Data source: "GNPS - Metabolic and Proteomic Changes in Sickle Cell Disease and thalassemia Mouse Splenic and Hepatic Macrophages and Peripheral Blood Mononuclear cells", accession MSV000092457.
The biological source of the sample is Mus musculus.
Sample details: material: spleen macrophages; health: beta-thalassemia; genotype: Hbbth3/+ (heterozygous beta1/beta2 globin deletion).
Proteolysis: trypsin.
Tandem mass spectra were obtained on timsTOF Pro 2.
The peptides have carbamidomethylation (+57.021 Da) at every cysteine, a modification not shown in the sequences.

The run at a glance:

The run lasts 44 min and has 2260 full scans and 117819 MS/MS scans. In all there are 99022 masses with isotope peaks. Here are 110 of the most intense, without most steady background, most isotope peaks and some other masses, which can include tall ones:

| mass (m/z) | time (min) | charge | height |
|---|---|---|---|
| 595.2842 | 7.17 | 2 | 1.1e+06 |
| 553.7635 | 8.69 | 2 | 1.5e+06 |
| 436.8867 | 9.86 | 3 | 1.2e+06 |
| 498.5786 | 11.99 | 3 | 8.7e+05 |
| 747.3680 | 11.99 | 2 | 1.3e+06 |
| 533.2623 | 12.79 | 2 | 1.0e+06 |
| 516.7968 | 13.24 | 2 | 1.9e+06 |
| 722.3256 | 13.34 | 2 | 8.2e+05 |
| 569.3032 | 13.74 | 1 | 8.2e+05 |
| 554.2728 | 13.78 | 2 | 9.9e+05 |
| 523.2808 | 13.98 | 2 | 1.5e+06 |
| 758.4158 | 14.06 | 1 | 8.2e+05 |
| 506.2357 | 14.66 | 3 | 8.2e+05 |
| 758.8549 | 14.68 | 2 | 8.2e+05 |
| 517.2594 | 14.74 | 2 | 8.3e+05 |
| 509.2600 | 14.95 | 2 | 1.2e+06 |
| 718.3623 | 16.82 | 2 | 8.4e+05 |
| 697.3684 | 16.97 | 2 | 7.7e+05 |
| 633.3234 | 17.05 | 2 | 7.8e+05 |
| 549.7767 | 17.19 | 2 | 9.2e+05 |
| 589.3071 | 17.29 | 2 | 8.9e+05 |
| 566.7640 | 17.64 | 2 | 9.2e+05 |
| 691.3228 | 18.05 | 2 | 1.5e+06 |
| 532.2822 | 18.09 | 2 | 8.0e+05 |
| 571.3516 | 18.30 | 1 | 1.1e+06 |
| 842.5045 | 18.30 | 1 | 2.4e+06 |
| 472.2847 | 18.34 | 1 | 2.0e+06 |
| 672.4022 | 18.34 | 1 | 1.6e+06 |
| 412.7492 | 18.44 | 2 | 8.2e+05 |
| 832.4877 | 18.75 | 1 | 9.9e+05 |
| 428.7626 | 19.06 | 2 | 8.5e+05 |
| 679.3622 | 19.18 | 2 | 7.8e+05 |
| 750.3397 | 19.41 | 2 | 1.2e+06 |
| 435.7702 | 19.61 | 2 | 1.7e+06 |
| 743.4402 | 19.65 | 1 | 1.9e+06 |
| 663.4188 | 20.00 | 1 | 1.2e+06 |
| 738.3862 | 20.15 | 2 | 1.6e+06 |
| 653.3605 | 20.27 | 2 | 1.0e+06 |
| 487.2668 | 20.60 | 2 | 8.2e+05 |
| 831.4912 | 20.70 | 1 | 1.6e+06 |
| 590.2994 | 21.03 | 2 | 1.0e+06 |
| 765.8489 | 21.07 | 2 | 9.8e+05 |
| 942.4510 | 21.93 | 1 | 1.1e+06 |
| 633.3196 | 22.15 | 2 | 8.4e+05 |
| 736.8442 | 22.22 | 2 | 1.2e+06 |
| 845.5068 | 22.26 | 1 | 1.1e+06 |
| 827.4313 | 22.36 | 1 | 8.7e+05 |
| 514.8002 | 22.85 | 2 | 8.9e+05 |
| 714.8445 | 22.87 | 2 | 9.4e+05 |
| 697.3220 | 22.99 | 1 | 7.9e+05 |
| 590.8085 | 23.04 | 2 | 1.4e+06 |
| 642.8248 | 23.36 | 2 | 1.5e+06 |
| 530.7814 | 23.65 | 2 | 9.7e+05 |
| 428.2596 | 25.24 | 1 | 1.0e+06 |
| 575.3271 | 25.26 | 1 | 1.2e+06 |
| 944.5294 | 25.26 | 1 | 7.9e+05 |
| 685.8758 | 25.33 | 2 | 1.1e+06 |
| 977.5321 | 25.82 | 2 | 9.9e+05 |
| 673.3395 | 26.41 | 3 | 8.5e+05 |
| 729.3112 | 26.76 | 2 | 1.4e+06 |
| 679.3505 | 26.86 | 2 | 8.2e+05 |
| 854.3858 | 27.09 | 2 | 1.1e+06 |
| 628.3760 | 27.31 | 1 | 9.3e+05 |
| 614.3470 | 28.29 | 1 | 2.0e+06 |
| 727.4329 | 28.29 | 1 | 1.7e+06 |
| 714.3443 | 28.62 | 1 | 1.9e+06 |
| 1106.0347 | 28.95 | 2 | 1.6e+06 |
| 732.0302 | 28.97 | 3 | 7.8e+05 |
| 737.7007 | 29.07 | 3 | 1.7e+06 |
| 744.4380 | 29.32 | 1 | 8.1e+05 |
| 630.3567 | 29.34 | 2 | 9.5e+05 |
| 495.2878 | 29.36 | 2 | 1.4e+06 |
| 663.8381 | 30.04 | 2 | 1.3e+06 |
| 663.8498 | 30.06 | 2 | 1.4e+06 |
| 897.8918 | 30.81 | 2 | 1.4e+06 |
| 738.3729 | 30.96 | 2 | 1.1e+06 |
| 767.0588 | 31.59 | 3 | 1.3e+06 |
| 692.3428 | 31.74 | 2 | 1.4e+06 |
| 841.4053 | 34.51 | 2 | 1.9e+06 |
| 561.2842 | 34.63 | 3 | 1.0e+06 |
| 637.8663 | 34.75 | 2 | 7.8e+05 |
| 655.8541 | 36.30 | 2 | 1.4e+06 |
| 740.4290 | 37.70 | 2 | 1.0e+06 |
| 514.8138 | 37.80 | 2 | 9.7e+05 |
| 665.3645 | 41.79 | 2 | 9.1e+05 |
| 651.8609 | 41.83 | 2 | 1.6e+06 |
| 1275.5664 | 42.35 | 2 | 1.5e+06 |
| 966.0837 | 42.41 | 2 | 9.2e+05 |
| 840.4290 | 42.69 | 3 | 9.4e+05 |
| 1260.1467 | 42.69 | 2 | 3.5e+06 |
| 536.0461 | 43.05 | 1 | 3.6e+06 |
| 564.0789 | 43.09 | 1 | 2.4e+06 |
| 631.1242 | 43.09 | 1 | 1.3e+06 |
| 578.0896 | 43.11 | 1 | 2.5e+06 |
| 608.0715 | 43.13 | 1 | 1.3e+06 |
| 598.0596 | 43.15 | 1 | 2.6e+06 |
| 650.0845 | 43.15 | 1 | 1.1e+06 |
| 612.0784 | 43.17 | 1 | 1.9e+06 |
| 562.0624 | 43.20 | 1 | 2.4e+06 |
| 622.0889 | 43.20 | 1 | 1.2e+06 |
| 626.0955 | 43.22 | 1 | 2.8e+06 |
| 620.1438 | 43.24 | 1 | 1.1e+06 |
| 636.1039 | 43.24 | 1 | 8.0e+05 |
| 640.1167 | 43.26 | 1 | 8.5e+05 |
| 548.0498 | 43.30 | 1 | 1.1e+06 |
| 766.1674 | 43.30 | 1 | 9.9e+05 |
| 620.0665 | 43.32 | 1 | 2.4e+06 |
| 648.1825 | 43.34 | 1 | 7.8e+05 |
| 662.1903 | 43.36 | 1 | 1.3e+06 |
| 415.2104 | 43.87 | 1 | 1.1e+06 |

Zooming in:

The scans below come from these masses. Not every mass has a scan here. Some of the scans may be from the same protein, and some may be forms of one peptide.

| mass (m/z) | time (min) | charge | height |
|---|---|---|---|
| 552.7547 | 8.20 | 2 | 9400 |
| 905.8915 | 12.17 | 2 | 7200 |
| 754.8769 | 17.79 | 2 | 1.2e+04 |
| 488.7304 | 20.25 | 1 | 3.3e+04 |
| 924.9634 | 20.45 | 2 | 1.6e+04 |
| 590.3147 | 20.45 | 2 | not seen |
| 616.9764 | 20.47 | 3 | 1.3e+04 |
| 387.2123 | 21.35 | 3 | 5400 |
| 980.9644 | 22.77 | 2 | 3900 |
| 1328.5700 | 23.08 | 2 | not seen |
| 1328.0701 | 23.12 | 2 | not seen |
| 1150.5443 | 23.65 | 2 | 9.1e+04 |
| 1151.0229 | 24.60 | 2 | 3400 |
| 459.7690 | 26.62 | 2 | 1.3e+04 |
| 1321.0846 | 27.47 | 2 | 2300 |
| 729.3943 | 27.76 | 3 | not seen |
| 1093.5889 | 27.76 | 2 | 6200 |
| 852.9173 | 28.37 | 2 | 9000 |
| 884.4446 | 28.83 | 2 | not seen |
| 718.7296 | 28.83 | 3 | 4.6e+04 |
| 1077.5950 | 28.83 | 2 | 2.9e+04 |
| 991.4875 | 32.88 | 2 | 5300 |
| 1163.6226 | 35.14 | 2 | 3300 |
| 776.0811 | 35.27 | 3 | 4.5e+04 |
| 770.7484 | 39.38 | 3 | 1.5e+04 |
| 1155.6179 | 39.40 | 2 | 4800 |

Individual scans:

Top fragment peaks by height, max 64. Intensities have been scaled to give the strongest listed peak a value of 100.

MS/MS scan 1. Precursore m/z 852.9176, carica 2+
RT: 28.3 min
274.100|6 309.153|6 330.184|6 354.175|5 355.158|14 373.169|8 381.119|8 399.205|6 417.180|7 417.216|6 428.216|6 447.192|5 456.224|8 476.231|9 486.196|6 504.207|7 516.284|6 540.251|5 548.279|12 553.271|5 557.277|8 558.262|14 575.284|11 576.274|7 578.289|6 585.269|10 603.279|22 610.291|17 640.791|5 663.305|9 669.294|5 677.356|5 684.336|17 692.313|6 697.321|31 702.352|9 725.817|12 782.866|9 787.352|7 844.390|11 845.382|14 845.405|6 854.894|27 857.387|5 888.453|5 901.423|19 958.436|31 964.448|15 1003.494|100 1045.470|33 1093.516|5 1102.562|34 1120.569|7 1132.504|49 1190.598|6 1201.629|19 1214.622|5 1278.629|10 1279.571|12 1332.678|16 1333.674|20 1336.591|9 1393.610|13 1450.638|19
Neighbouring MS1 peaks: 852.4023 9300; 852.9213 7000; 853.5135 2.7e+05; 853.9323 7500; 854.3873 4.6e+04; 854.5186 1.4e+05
Peak identities: 476.23 y4, 692.31 y6 +SE, 1003.49 y9 +PTL, 1102.56 y10 +V, 1201.63 y11 +V, 1332.68 y12 +M, 274.10 b3 +GES, 373.17 b4 +V, 504.21 b5 +M, 603.28 b6 +V, 702.35 b7 +V, 355.16 b4-18, 486.20 b5-18, 585.27 b6-18, 684.34 b7-18, 575.28 a6, 330.18 internal VMV, 417.22 internal SVMV, 447.19 internal ESVM, 1333.67 y12 iso1
Hits:
* GESVMVVPTLSEEEAK [90%]

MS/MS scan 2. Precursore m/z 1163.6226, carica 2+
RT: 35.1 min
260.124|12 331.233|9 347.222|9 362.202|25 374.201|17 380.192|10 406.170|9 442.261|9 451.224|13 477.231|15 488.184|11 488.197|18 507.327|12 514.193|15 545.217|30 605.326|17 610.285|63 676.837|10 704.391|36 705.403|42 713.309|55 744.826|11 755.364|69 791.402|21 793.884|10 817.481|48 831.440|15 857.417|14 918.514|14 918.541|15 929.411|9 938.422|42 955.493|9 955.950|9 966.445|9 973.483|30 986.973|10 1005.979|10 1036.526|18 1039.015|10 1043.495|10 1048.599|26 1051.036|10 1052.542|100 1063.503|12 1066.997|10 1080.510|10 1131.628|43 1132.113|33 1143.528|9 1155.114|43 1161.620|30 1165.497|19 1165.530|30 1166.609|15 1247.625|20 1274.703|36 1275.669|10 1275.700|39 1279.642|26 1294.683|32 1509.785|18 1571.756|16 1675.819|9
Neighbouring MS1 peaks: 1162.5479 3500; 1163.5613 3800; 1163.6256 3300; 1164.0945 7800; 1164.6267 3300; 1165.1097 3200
Peak identities: 362.20 y3 +SQK, 610.29 y5 +TM[Oxidation], 955.49 y8 +VFV, 1052.54 y9 +P, 1509.79 y13, 442.26 b4, 605.33 b5 +Y, 704.39 b6 +V, 817.48 b7 +I, 918.54 b8 +T, 1161.62 b10 +DQ, 1274.70 b11 +I, 1275.67 y11-18, 1131.63 parent-64^2, 1155.11 parent-17^2, 477.23 internal DVYV, 1275.70 b11 iso1
Hits:
* VKDVYVITDQIPVFVTM[Oxidation]SQK [99%]

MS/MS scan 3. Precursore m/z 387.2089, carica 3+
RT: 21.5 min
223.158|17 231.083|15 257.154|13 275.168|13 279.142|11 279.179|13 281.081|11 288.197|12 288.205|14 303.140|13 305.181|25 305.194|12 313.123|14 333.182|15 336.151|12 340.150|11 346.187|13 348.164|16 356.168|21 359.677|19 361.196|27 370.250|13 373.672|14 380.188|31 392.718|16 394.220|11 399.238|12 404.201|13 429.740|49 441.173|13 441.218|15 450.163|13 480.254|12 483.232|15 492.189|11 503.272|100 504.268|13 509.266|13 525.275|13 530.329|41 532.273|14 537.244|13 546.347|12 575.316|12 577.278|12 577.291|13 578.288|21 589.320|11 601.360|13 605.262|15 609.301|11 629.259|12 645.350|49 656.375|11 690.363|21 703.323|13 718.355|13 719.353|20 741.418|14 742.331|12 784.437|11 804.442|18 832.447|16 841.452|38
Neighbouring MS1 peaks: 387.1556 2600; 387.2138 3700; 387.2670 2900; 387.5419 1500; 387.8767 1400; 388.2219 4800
Peak identities: 288.21 y2 +LR, 530.33 y4 +EL, 645.35 y5 +D, 429.74 y7^2 +GR, 503.27 y8^2 +F, 257.15 y4-17^2, 784.44 y6-17, 392.72 y6-17^2, 841.45 y7-17, 361.20 internal FGR
Hits:
* GPFGRDELLR [95%]

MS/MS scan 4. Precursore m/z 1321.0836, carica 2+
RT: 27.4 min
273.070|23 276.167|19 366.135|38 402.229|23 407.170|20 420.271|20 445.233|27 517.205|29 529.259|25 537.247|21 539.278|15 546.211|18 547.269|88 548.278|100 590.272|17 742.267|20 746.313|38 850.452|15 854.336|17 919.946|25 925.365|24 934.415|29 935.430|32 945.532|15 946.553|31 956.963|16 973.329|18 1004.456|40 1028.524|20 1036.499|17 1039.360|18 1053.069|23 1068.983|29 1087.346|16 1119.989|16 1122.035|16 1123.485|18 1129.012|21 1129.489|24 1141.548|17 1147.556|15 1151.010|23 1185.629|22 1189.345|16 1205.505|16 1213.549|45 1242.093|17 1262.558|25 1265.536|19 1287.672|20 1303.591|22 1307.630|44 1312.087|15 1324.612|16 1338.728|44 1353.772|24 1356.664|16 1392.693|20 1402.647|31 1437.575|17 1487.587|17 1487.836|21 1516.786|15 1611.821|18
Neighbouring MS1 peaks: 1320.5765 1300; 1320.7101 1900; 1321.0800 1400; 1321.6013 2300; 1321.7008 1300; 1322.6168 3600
Peak identities: 547.27 y5, 1036.50 y10, 1262.56 y24^2, 925.37 b9, 529.26 y5-18
Hits:
* DTPACPEPGPTDSFMTSSTIPESSK picked at isotope +2 [60%]
* anything else [40%]

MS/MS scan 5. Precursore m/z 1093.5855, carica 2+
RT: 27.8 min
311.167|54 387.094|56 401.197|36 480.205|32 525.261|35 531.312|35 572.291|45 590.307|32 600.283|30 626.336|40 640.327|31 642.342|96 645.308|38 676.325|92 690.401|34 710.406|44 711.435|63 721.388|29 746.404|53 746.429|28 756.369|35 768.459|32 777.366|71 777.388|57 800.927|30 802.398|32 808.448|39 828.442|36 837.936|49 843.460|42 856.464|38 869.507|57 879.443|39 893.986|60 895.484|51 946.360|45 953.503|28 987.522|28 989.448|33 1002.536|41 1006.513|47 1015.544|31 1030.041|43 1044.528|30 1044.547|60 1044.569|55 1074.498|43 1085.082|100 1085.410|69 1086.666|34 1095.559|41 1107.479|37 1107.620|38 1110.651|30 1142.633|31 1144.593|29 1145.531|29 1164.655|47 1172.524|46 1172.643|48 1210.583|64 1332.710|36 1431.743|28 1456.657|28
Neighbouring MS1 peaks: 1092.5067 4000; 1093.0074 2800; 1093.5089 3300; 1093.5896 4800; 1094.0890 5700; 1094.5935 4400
Peak identities: nothing assigned
Hits: no confident match

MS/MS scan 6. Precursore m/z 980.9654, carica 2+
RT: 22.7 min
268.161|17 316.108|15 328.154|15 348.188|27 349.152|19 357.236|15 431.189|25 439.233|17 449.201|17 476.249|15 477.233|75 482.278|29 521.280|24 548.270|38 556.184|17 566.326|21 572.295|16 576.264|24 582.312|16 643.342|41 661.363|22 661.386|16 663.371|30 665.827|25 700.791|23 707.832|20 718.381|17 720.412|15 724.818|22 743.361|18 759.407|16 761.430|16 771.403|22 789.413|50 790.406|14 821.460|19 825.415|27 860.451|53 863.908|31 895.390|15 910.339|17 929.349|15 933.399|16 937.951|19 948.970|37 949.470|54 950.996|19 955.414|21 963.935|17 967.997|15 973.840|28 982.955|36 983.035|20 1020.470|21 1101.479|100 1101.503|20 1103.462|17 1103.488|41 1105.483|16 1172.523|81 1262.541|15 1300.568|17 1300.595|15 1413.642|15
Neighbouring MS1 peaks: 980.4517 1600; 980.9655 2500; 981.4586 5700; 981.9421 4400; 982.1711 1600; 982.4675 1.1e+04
Peak identities: 933.40 y7, 1101.48 y9 +PA, 1172.52 y10 +A, 1300.57 y11 +Q, 1413.64 y12 +L, 348.19 b3 +TVF, 477.23 b4 +E, 548.27 b5 +A, 661.36 b6 +L, 789.41 b7 +Q, 860.45 b8 +A, 643.34 b6-18, 771.40 b7-18, 948.97 parent-64^2, 949.47 parent-64^2 iso1
Hits:
* TVFEALQAPACHENM[Oxidation]VK [90%]

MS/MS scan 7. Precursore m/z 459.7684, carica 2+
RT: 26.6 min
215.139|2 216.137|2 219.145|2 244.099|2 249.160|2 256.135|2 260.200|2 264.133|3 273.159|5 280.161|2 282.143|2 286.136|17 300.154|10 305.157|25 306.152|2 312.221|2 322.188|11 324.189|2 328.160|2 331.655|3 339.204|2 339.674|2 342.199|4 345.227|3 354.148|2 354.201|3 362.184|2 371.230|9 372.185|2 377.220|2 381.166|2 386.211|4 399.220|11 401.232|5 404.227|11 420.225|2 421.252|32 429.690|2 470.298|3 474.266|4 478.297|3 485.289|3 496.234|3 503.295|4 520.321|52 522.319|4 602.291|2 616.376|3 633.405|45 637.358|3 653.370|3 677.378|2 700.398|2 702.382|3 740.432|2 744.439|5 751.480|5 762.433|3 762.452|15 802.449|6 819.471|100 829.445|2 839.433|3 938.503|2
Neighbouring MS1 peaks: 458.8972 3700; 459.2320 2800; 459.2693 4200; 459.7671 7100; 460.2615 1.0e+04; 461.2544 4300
Peak identities: 322.19 y2 +FR, 421.25 y3 +V, 520.32 y4 +V, 633.41 y5 +I, 762.45 y6 +E, 819.47 y7 +G, 286.14 b3 +VGE, 399.22 b4 +I, 744.44 b7 +VVF, 305.16 y2-17, 404.23 y3-17, 503.30 y4-17, 616.38 y5-17, 802.45 y7-17, 401.23 y7-18^2, 371.23 a4, 282.14 internal GEI-18, 300.15 internal GEI, 324.19 internal EIV-18, 342.20 internal EIV
Hits:
* VGEIVVFR [99%]

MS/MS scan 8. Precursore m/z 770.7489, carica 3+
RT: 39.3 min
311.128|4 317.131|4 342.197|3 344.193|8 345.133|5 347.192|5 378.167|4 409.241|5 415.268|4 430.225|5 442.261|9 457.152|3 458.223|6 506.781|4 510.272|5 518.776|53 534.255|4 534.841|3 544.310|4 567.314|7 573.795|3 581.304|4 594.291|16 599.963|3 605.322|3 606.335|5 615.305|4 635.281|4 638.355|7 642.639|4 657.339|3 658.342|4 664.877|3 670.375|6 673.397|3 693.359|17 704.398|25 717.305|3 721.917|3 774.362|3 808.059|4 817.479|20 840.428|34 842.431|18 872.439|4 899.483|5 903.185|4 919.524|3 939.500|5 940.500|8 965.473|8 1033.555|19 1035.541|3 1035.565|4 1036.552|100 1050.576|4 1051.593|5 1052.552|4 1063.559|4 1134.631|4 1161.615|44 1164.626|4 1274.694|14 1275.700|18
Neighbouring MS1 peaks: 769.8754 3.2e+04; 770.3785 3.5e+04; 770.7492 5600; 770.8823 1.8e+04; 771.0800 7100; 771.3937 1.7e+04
Compared with scan 2, this peptide measures about 16.01 Da lighter. Recurring here: scan 2's b4, b5, b6, b7, b10 and b11. Moved by the same mass: scan 2's y5 to 594.29, y8 to 939.50, y9 to 1036.55.
Peak identities: 594.29 y5, 693.36 y6 +V, 840.43 y7 +F, 939.50 y8 +V, 1036.55 y9 +P, 518.78 y9^2, 442.26 b4, 605.32 b5 +Y, 704.40 b6 +V, 817.48 b7 +I, 409.24 b7^2, 1033.56 b9 +TD, 1161.62 b10 +Q, 581.30 b10^2, 1274.69 b11 +I, 344.19 y3-18, 510.27 y9-17^2, 378.17 internal DVY, 458.22 internal ITDQ, 544.31 internal PVFVT, 1275.70 b11 iso1
Hits:
* VKDVYVITDQIPVFVTMSQK [99%]

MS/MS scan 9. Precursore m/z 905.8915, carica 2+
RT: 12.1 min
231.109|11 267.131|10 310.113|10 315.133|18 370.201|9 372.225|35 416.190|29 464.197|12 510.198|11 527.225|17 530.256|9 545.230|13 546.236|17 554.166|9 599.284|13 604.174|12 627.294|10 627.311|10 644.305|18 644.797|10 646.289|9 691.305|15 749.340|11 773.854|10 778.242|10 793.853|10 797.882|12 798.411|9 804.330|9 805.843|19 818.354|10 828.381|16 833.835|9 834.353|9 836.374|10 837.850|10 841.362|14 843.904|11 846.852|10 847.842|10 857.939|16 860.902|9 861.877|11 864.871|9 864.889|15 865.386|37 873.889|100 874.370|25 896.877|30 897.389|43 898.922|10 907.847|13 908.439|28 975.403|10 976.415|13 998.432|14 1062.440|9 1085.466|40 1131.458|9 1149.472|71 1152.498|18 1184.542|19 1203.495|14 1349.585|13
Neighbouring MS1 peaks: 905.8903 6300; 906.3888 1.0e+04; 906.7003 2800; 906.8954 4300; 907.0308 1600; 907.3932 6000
Peak identities: 372.23 y3 +PQK, 691.31 y6 +GDM[Oxidation], 828.38 y7 +H, 975.40 y8 +M[Oxidation], 1062.44 y9 +S, 1149.47 y10 +S, 1349.59 y12 +TV, 805.84 y14^2 +NF, 841.36 y15^2 +A, 315.13 b3 +EAN, 749.34 b7, 836.37 b8 +S, 627.31 y6-64, 998.43 y9-64, 1085.47 y10-64, 1131.46 y10-18, 1184.54 y11-64, 773.85 y14-64^2, 545.23 b5-18, 644.31 b6-18, 818.35 b8-18, 873.89 parent-64^2, 896.88 parent-18^2, 897.39 parent-17^2, 310.11 internal HGD, 976.42 y8 iso1
Hits:
* EANFTVSSM[Oxidation]HGDM[Oxidation]PQK [99%]

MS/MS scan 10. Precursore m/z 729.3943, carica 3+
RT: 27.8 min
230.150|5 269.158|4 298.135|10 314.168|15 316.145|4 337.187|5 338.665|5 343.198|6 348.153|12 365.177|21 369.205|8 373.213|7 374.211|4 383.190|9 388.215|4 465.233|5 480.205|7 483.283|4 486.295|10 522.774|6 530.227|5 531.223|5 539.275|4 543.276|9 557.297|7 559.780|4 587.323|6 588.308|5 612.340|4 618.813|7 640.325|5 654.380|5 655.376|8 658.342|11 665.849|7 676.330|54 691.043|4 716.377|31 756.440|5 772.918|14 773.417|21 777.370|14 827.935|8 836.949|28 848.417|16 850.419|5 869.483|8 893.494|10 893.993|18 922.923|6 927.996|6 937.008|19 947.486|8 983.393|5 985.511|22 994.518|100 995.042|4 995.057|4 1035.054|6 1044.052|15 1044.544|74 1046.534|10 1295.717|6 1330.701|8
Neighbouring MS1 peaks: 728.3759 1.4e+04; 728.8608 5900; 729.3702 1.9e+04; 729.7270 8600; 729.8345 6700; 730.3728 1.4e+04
Peak identities: 365.18 y2 +W[Dioxidation]K, 480.21 y3 +D, 676.33 y5 +PV, 338.67 y5^2, 777.37 y6 +T, 848.42 y7 +A, 947.49 y8 +V, 1044.54 y9 +P, 522.77 y9^2, 1330.70 y12 +GTK, 665.85 y12^2, 716.38 y13^2 +T, 772.92 y14^2 +L, 836.95 y15^2 +Q, 893.49 y16^2 +L, 937.01 y17^2 +S, 994.52 y18^2 +D, 1044.05 y19^2 +V, 314.17 b3 +VVD, 348.15 y2-17, 465.23 y8-18^2, 827.94 y15-18^2, 928.00 y17-18^2, 985.51 y18-18^2, 1035.05 y19-18^2, 383.19 b4-18, 230.15 internal TK, 343.20 internal QLT, 530.23 internal PVDW[Dioxidation], 773.42 y14^2 iso1, 893.99 y16^2 iso1
Hits:
* VVDSLQLTGTKPVATPVDW[Dioxidation]K [90%]

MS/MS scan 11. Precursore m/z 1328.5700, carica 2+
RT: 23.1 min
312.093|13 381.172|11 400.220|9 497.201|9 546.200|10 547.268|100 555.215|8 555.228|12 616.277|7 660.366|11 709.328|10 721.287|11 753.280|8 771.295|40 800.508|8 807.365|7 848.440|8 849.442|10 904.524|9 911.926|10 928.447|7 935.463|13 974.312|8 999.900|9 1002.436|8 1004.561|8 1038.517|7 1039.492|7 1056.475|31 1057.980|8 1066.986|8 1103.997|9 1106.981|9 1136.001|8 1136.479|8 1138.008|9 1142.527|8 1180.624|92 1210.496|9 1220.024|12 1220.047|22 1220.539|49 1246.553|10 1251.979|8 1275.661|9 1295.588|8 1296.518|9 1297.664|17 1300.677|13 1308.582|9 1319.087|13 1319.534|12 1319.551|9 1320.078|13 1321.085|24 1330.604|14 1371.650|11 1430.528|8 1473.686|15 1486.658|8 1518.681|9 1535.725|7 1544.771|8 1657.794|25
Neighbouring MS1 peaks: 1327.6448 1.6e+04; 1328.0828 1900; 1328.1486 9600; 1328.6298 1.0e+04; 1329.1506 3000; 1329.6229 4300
Peak identities: 547.27 y5, 660.37 y6 +I, 848.44 y8 +ST, 935.46 y9 +S, 1330.60 y12 +FM[Oxidation]T, 709.33 y13^2 +S, 1136.00 y21^2, 1220.05 y23^2 +PA, 771.30 b7, 1104.00 y21-64^2, 753.28 b7-18, 1319.09 parent-18^2, 1319.55 parent-17^2, 849.44 y8 iso1, 1220.54 y23^2 iso1
Hits:
* DTPACPEPGPTDSFM[Oxidation]TSSTIPESSK picked at isotope +1 [80%]
* DTPACPEP[Oxidation]GPTDSFMTSSTIPESSK picked at isotope +1 [5%]
* anything else [15%]
Positional isomers that this scan does not fully resolve.

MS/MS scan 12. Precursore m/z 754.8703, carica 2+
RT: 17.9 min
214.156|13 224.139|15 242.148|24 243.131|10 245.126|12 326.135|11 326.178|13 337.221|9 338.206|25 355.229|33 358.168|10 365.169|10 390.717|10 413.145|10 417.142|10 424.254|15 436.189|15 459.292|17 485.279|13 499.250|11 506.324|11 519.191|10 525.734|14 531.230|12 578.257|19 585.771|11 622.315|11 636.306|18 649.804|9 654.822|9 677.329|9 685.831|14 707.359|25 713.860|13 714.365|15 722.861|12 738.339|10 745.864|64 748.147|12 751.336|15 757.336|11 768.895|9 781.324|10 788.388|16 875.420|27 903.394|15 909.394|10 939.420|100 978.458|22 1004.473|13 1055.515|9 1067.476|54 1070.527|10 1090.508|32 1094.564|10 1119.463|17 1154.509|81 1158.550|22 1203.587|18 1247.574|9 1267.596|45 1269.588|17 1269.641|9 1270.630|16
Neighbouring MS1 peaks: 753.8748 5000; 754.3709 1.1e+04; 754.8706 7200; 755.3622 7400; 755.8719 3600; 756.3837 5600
Peak identities: 436.19 y3 +NM[Oxidation]R, 636.31 y5 +SL, 751.34 y6 +D, 939.42 y8 +ST, 1067.48 y9 +Q, 1154.51 y10 +S, 1267.60 y11 +L, 242.15 b2 +QI, 355.23 b3 +L, 485.28 y4-64, 788.39 y7-64, 875.42 y8-64, 525.73 y9-17^2, 1090.51 y10-64, 1203.59 y11-64, 224.14 b2-18, 337.22 b3-18, 338.21 b3-17, 424.25 b4-18, 1055.52 b10-18, 214.16 a2, 745.86 parent-18^2
Hits:
* QILSQSTDSLNM[Oxidation]R [99%]

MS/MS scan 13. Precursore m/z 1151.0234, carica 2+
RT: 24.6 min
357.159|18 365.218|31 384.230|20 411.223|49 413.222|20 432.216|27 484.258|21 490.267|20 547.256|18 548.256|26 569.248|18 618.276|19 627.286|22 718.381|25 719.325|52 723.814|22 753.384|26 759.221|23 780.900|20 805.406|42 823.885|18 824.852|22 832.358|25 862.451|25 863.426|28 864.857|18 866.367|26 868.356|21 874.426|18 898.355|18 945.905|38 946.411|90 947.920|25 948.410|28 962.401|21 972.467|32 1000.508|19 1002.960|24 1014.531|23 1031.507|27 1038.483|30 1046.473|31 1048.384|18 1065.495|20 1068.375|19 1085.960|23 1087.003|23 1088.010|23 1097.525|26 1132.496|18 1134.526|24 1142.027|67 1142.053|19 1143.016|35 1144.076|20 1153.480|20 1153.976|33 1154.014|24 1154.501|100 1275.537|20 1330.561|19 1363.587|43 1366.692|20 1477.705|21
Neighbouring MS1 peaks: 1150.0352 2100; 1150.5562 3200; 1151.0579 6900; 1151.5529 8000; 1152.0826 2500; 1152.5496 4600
Peak identities: 432.22 y4, 618.28 y6 +AN[Deamidated], 719.33 y7 +T, 972.47 y10 +PGV, 1132.50 y11 +C, 1363.59 y14 +SGS, 945.91 y19^2, 411.22 b4, 490.27 b5-18, 718.38 b7-18, 805.41 b8-18
Hits:
* EPALPLDSDSGSCPGVTAN[Deamidated]GEAR [90%]

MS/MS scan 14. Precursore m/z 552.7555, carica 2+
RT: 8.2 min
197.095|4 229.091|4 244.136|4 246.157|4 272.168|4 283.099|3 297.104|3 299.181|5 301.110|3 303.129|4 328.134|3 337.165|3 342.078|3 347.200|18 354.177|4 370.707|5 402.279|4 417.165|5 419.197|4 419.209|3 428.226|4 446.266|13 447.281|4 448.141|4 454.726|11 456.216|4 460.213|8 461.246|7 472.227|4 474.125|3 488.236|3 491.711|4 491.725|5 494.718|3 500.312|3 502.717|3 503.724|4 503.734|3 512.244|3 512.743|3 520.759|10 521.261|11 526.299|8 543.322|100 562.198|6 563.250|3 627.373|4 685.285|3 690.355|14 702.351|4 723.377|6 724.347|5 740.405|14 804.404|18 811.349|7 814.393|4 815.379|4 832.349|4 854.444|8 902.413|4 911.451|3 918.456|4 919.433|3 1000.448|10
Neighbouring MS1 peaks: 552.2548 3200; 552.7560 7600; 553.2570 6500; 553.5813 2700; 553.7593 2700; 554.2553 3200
Peak identities: 246.16 y2 +AR, 347.20 y3 +T, 446.27 y4 +V, 543.32 y5 +P, 272.17 y5^2, 690.36 y6 +M[Oxidation], 804.40 y7 +N, 918.46 y8 +N, 301.11 b3 +DAN, 562.20 b5 +NM[Oxidation], 526.30 y5-17, 337.17 y6-17^2, 740.41 y7-64, 854.44 y8-64, 283.10 b3-18, 520.76 parent-64^2, 229.09 internal NN, 521.26 parent-64^2 iso1
Hits:
* DANNM[Oxidation]PVTAR [99%]

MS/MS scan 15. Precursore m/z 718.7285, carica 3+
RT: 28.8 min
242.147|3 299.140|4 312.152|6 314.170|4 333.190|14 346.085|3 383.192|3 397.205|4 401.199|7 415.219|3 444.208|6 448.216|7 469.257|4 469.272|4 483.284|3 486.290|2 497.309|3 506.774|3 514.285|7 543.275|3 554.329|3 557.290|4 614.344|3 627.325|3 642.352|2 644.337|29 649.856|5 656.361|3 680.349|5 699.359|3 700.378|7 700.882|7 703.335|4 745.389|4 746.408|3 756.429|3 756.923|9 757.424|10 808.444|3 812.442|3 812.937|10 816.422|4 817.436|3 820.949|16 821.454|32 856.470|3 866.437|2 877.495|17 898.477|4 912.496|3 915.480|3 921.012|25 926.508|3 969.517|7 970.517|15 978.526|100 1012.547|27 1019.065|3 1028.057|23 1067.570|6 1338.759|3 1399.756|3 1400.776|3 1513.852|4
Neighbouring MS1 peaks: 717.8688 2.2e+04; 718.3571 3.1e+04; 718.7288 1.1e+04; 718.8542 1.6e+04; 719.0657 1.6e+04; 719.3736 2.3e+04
Relative to scan 10, the neutral mass is about 32.00 Da lighter. Recurring here: that scan's b3. Moved by the same mass: scan 10's y3 to 448.22, y5 to 644.34, y6 to 745.39, y7 to 816.42, y8 to 915.48.
Peak identities: 333.19 y2 +WK, 448.22 y3 +D, 644.34 y5 +PV, 745.39 y6 +T, 816.42 y7 +A, 915.48 y8 +V, 1012.55 y9 +P, 506.77 y9^2, 649.86 y12^2 +GTK, 1399.76 y13 +T, 700.38 y13^2, 756.92 y14^2 +L, 820.95 y15^2 +Q, 877.50 y16^2 +L, 921.01 y17^2 +S, 978.53 y18^2 +D, 1028.06 y19^2 +V, 314.17 b3 +VVD, 401.20 b4 +S, 514.29 b5 +L, 642.35 b6 +Q, 856.47 b8 +LT, 1338.76 b13, 898.48 y8-17, 812.44 y15-17^2, 912.50 y17-17^2, 969.52 y18-18^2, 1019.07 y19-18^2, 383.19 b4-18, 486.29 a5, 614.34 a6, 242.15 internal LQ, 312.15 internal PVD, 415.22 internal VDSL, 444.21 internal DSLQ, 700.88 y13^2 iso1, 757.42 y14^2 iso1
Hits:
* VVDSLQLTGTKPVATPVDWK [99%]

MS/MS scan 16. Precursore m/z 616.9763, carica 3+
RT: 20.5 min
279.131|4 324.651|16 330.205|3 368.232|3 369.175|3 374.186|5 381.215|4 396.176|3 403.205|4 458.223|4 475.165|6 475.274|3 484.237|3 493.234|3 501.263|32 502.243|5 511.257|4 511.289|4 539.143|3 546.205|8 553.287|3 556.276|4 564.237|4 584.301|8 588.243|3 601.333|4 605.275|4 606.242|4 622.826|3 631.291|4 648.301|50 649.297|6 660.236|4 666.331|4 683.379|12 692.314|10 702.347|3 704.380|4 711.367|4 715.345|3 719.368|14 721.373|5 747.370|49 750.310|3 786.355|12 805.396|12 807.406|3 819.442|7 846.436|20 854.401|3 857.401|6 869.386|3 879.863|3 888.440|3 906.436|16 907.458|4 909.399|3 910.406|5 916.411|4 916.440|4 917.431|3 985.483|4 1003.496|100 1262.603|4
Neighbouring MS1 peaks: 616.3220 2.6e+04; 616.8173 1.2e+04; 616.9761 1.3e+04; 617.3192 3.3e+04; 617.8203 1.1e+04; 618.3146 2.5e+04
Against scan 1, the neutral mass is about 144.09 Da heavier. The peaks in common include that scan's y6 and y9. Moved by the same mass: that scan's b5 to 648.30 (b6 here), b6 to 747.37 (b7 here), b7 to 846.44 (b8 here).
Peak identities: 605.28 y5, 692.31 y6 +S, 805.40 y7 +L, 403.21 y7^2, 906.44 y8 +T, 1003.50 y9 +P, 502.24 y9^2, 501.26 b5, 648.30 b6 +M[Oxidation], 324.65 b6^2, 747.37 b7 +V, 374.19 b7^2, 846.44 b8 +V, 622.83 b12^2, 458.22 y4-18, 588.24 y5-17, 888.44 y8-18, 985.48 y9-18, 666.33 y12-17^2, 484.24 b5-17, 584.30 b6-64, 807.41 b15-18^2, 719.37 a7, 475.17 internal SEEE
Hits:
* KGESVM[Oxidation]VVPTLSEEEAK [99%]

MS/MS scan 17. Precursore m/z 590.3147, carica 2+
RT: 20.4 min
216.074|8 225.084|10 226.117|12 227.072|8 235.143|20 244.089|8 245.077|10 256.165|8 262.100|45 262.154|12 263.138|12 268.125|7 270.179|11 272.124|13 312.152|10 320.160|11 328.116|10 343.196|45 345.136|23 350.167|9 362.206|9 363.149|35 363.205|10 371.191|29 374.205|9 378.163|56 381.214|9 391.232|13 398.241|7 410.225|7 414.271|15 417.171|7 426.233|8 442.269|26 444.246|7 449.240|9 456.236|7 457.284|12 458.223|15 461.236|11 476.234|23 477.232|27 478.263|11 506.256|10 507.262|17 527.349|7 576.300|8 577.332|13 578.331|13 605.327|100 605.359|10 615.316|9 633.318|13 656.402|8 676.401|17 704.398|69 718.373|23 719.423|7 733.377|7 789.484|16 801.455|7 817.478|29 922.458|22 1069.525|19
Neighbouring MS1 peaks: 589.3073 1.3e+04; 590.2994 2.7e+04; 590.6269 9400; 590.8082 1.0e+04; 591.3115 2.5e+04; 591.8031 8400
Compared with scan 8, this peptide measures about 1130.61 Da lighter. Shared peaks include scan 8's b4, b5, b6 and b7.
Peak identities: 262.10 y2 +DQ, 363.15 y3 +T, 476.23 y4 +I, 343.20 b3 +VKD, 442.27 b4 +V, 605.33 b5 +Y, 704.40 b6 +V, 817.48 b7 +I, 244.09 y2-18, 245.08 y2-17, 345.14 y3-18, 458.22 y4-18, 414.27 a4, 577.33 a5, 676.40 a6, 789.48 a7, 362.21 internal VYV, 378.16 internal DVY, 477.23 internal DVYV, 506.26 internal KDVY
Hits:
* VKDVYVITDQ [99%]

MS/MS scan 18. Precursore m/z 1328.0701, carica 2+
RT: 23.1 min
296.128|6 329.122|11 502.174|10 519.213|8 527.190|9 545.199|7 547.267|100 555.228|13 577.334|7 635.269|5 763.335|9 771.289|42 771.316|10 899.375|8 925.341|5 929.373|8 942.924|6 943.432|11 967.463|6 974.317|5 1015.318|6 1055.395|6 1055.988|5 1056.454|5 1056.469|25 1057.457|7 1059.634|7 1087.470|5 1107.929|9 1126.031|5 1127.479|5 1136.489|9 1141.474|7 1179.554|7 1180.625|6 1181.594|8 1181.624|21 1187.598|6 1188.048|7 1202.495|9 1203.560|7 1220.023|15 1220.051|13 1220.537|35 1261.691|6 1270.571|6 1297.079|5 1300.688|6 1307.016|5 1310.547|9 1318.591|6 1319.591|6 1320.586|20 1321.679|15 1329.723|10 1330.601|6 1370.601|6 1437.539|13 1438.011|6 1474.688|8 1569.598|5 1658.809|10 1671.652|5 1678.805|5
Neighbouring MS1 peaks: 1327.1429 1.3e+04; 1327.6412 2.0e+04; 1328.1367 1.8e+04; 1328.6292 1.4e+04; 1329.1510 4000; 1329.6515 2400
Peak identities: 547.27 y5, 1330.60 y12, 942.92 y18^2, 1055.99 y20^2 +PE, 1220.05 y23^2 +PAC, 1270.57 y24^2 +T, 545.20 b5, 771.29 b7 +PE, 1127.48 y21-17^2, 296.13 b3-18, 527.19 b5-18, 943.43 y18^2 iso1
Hits:
* DTPACPEPGPTDSFM[Oxidation]TSSTIPESSK [90%]

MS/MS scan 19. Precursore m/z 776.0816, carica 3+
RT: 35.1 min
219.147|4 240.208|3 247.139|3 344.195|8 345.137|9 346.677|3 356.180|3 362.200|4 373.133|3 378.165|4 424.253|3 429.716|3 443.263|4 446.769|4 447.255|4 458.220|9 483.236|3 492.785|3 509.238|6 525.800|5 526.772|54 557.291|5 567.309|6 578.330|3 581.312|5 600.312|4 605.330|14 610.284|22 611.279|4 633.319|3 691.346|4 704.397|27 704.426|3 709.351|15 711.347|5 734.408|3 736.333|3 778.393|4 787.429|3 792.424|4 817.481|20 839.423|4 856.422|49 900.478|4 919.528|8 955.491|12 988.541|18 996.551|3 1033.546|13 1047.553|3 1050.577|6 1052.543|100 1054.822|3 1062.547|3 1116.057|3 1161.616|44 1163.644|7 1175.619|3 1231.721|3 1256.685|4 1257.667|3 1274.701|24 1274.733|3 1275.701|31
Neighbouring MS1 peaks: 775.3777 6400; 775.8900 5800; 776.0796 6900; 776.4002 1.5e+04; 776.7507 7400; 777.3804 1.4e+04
Same neutral mass as scan 2, at another charge and at about the same time. Recurring here: scan 2's b6, b7, b10, b11, y3, y5, y8 and y9.
Peak identities: 362.20 y3 +SQK, 509.24 y4 +M[Oxidation], 610.28 y5 +T, 709.35 y6 +V, 856.42 y7 +F, 955.49 y8 +V, 1052.54 y9 +P, 526.77 y9^2, 605.33 b5, 704.40 b6 +V, 817.48 b7 +I, 1033.55 b9 +TD, 1161.62 b10 +Q, 581.31 b10^2, 1274.70 b11 +I, 344.20 y3-18, 691.35 y6-18, 792.42 y7-64, 988.54 y9-64, 424.25 b4-18, 1256.69 b11-18, 1257.67 b11-17, 378.17 internal DVY, 443.26 internal PVFV, 1275.70 b11 iso1
Hits:
* VKDVYVITDQIPVFVTM[Oxidation]SQK [99%]

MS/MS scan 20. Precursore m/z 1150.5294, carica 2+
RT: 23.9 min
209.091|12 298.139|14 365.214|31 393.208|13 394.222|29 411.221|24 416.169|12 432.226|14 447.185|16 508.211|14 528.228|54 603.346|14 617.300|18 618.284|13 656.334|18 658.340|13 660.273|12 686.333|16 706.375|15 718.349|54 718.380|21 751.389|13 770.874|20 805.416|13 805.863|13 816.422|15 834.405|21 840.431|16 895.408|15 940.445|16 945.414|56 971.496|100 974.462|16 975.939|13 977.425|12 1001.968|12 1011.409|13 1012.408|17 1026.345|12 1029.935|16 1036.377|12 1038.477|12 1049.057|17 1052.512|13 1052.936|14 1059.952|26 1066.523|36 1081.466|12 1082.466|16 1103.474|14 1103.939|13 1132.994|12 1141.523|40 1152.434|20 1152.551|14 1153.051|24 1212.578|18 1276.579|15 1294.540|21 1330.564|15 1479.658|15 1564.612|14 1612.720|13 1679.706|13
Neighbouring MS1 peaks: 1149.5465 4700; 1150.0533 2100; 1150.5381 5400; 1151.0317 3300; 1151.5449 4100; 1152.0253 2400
Compared with scan 13, this peptide measures about 0.99 Da lighter. Shared peaks include scan 13's b4 and y4. Shifted by that mass, divided by the ion's charge: scan 13's y6 to 617.30, y7 to 718.35, y10 to 971.50, y19^2 to 945.41.
Peak identities: 432.23 y4, 617.30 y6 +AN, 718.35 y7 +T, 971.50 y10 +PGV, 1679.71 y17, 945.41 y19^2 +PL, 1001.97 y20^2 +L, 298.14 b3 +EPA, 411.22 b4 +L, 209.09 b2-18, 393.21 b4-18, 603.35 b6-18, 718.38 b7-18, 805.42 b8-18, 1141.52 parent-18^2, 528.23 internal PLDSD
Hits:
* EPALPLDSDSGSCPGVTANGEAR [90%]

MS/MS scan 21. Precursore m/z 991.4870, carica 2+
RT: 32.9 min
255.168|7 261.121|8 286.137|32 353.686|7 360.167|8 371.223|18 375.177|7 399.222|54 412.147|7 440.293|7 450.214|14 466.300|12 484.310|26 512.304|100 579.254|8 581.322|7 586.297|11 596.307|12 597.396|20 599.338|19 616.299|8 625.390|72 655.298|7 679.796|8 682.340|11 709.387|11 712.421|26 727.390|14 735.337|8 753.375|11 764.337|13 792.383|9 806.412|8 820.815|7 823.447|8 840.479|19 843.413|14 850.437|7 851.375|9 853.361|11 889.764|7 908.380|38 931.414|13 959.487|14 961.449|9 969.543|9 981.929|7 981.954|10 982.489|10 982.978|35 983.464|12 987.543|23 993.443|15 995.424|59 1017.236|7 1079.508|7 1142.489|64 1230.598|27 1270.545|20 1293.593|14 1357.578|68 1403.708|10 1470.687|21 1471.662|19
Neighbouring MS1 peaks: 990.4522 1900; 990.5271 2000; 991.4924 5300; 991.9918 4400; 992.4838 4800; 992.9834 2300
Peak identities: 450.21 y3 +QM[Oxidation]R, 579.25 y4 +E, 764.34 y6 +NA, 851.38 y7 +S, 908.38 y8 +G, 995.42 y9 +S, 1142.49 y10 +F, 1270.55 y11 +Q, 1357.58 y12 +S, 1470.69 y13 +I, 792.38 y14^2 +L, 286.14 b3 +LGD, 399.22 b4 +L, 512.30 b5 +L, 625.39 b6 +I, 712.42 b7 +S, 840.48 b8 +Q, 987.54 b9 +F, 1403.71 b14, 586.30 y5-64, 823.45 b8-17, 969.54 b9-18, 484.31 a5, 597.40 a6, 959.49 parent-64^2, 982.49 parent-18^2, 982.98 parent-17^2
Hits:
* LGDLLISQFSGSNAEQM[Oxidation]R [99%]

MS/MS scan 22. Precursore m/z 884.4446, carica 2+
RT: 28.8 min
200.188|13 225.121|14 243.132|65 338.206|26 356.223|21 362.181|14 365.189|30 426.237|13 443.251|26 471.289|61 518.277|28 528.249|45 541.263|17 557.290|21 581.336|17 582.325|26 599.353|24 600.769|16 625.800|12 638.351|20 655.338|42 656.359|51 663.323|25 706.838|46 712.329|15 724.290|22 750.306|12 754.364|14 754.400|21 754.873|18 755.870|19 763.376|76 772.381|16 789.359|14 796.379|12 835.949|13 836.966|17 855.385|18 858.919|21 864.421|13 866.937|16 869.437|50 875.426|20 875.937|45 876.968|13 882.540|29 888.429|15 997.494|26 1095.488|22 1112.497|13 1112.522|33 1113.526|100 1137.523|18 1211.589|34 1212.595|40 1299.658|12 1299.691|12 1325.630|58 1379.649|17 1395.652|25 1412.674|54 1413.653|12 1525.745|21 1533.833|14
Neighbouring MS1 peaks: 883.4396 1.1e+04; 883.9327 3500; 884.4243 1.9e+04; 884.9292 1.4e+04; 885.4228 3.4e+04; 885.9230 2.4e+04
Peak identities: 518.28 y4, 655.34 y5 +H, 754.40 y6 +V, 869.44 y7 +D, 997.49 y8 +Q, 1112.52 y9 +D, 1211.59 y10 +V, 1325.63 y11 +N, 663.32 y11^2, 1412.67 y12 +S, 706.84 y12^2, 1525.75 y13 +L, 763.38 y13^2, 243.13 b2 +EL, 356.22 b3 +L, 443.25 b4 +S, 557.29 b5 +N, 656.36 b6 +V, 1113.53 b10, 625.80 b11^2 +H, 1379.65 b12 +E, 1095.49 y9-17, 1395.65 y12-17, 754.87 y13-17^2, 225.12 b2-18, 338.21 b3-18, 638.35 b6-18, 754.36 b7-17, 875.43 parent-18^2, 875.94 parent-17^2, 1212.60 y10 iso1
Hits:
* ELLSNVDQDVHELEK [99%]

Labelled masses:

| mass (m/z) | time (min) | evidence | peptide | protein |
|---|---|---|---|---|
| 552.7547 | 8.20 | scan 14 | DANNM[Oxidation]PVTAR | a variant or close relative of Prdx6 |
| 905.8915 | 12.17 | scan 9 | EANFTVSSM[Oxidation]HGDM[Oxidation]PQK | Eif4a3 |
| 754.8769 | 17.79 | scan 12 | QILSQSTDSLNM[Oxidation]R | Arhgef2 |
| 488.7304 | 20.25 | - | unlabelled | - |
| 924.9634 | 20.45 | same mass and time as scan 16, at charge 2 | KGESVM[Oxidation]VVPTLSEEEAK | Prdx6 |
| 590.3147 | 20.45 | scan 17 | VKDVYVITDQ | Gpnmb |
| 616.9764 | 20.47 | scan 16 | KGESVM[Oxidation]VVPTLSEEEAK | Prdx6 |
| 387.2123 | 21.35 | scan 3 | GPFGRDELLR | Arhgef2 |
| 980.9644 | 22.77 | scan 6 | TVFEALQAPACHENM[Oxidation]VK | Ap2a1 |
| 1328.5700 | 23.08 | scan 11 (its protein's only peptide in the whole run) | DTPACPEPGPTDSFM[Oxidation]TSSTIPESSK picked at isotope +1 (site uncertain) | Ltb4r (rests on one peptide) |
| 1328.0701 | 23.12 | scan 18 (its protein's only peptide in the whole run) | DTPACPEPGPTDSFM[Oxidation]TSSTIPESSK | Ltb4r (rests on one peptide) |
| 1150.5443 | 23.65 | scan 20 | EPALPLDSDSGSCPGVTANGEAR | Arhgef2 |
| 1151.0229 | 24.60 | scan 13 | EPALPLDSDSGSCPGVTAN[Deamidated]GEAR | Arhgef2 |
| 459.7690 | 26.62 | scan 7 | VGEIVVFR | Sec11a |
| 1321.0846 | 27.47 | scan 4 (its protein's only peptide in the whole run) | DTPACPEPGPTDSFMTSSTIPESSK picked at isotope +2 (uncertain) | Ltb4r, if the peptide is right (rests on one peptide) |
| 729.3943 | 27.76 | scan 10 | VVDSLQLTGTKPVATPVDW[Dioxidation]K | Prdx6 |
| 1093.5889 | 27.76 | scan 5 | unlabelled | - |
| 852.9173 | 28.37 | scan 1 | GESVMVVPTLSEEEAK | Prdx6 |
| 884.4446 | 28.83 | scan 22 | ELLSNVDQDVHELEK | Arhgef2 |
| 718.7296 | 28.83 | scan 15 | VVDSLQLTGTKPVATPVDWK | Prdx6 |
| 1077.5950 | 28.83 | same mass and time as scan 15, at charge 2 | VVDSLQLTGTKPVATPVDWK | Prdx6 |
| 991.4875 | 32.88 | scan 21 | LGDLLISQFSGSNAEQM[Oxidation]R | Arhgef2 |
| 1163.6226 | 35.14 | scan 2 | VKDVYVITDQIPVFVTM[Oxidation]SQK | Gpnmb |
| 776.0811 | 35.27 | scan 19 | VKDVYVITDQIPVFVTM[Oxidation]SQK | Gpnmb |
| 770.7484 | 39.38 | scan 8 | VKDVYVITDQIPVFVTMSQK | Gpnmb |
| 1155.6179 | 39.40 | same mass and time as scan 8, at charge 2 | VKDVYVITDQIPVFVTMSQK | Gpnmb |

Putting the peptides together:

- Scans 1, 10, 14, 15 and 16: 4 peptides of Peroxiredoxin-6 (Prdx6, O08709) or of its close relatives.
- Scans 2, 8, 17 and 19: 2 peptides of Transmembrane glycoprotein NMB (Gpnmb, Q99P91). These scans cover residues 226-245 of its 574 residues.
- Scans 3, 12, 13, 20, 21 and 22: 5 peptides of Rho guanine nucleotide exchange factor 2 (Arhgef2, Q60875). These scans cover residues 169-181, 319-336, 425-439, 462-471 and 683-705 of its 985 residues.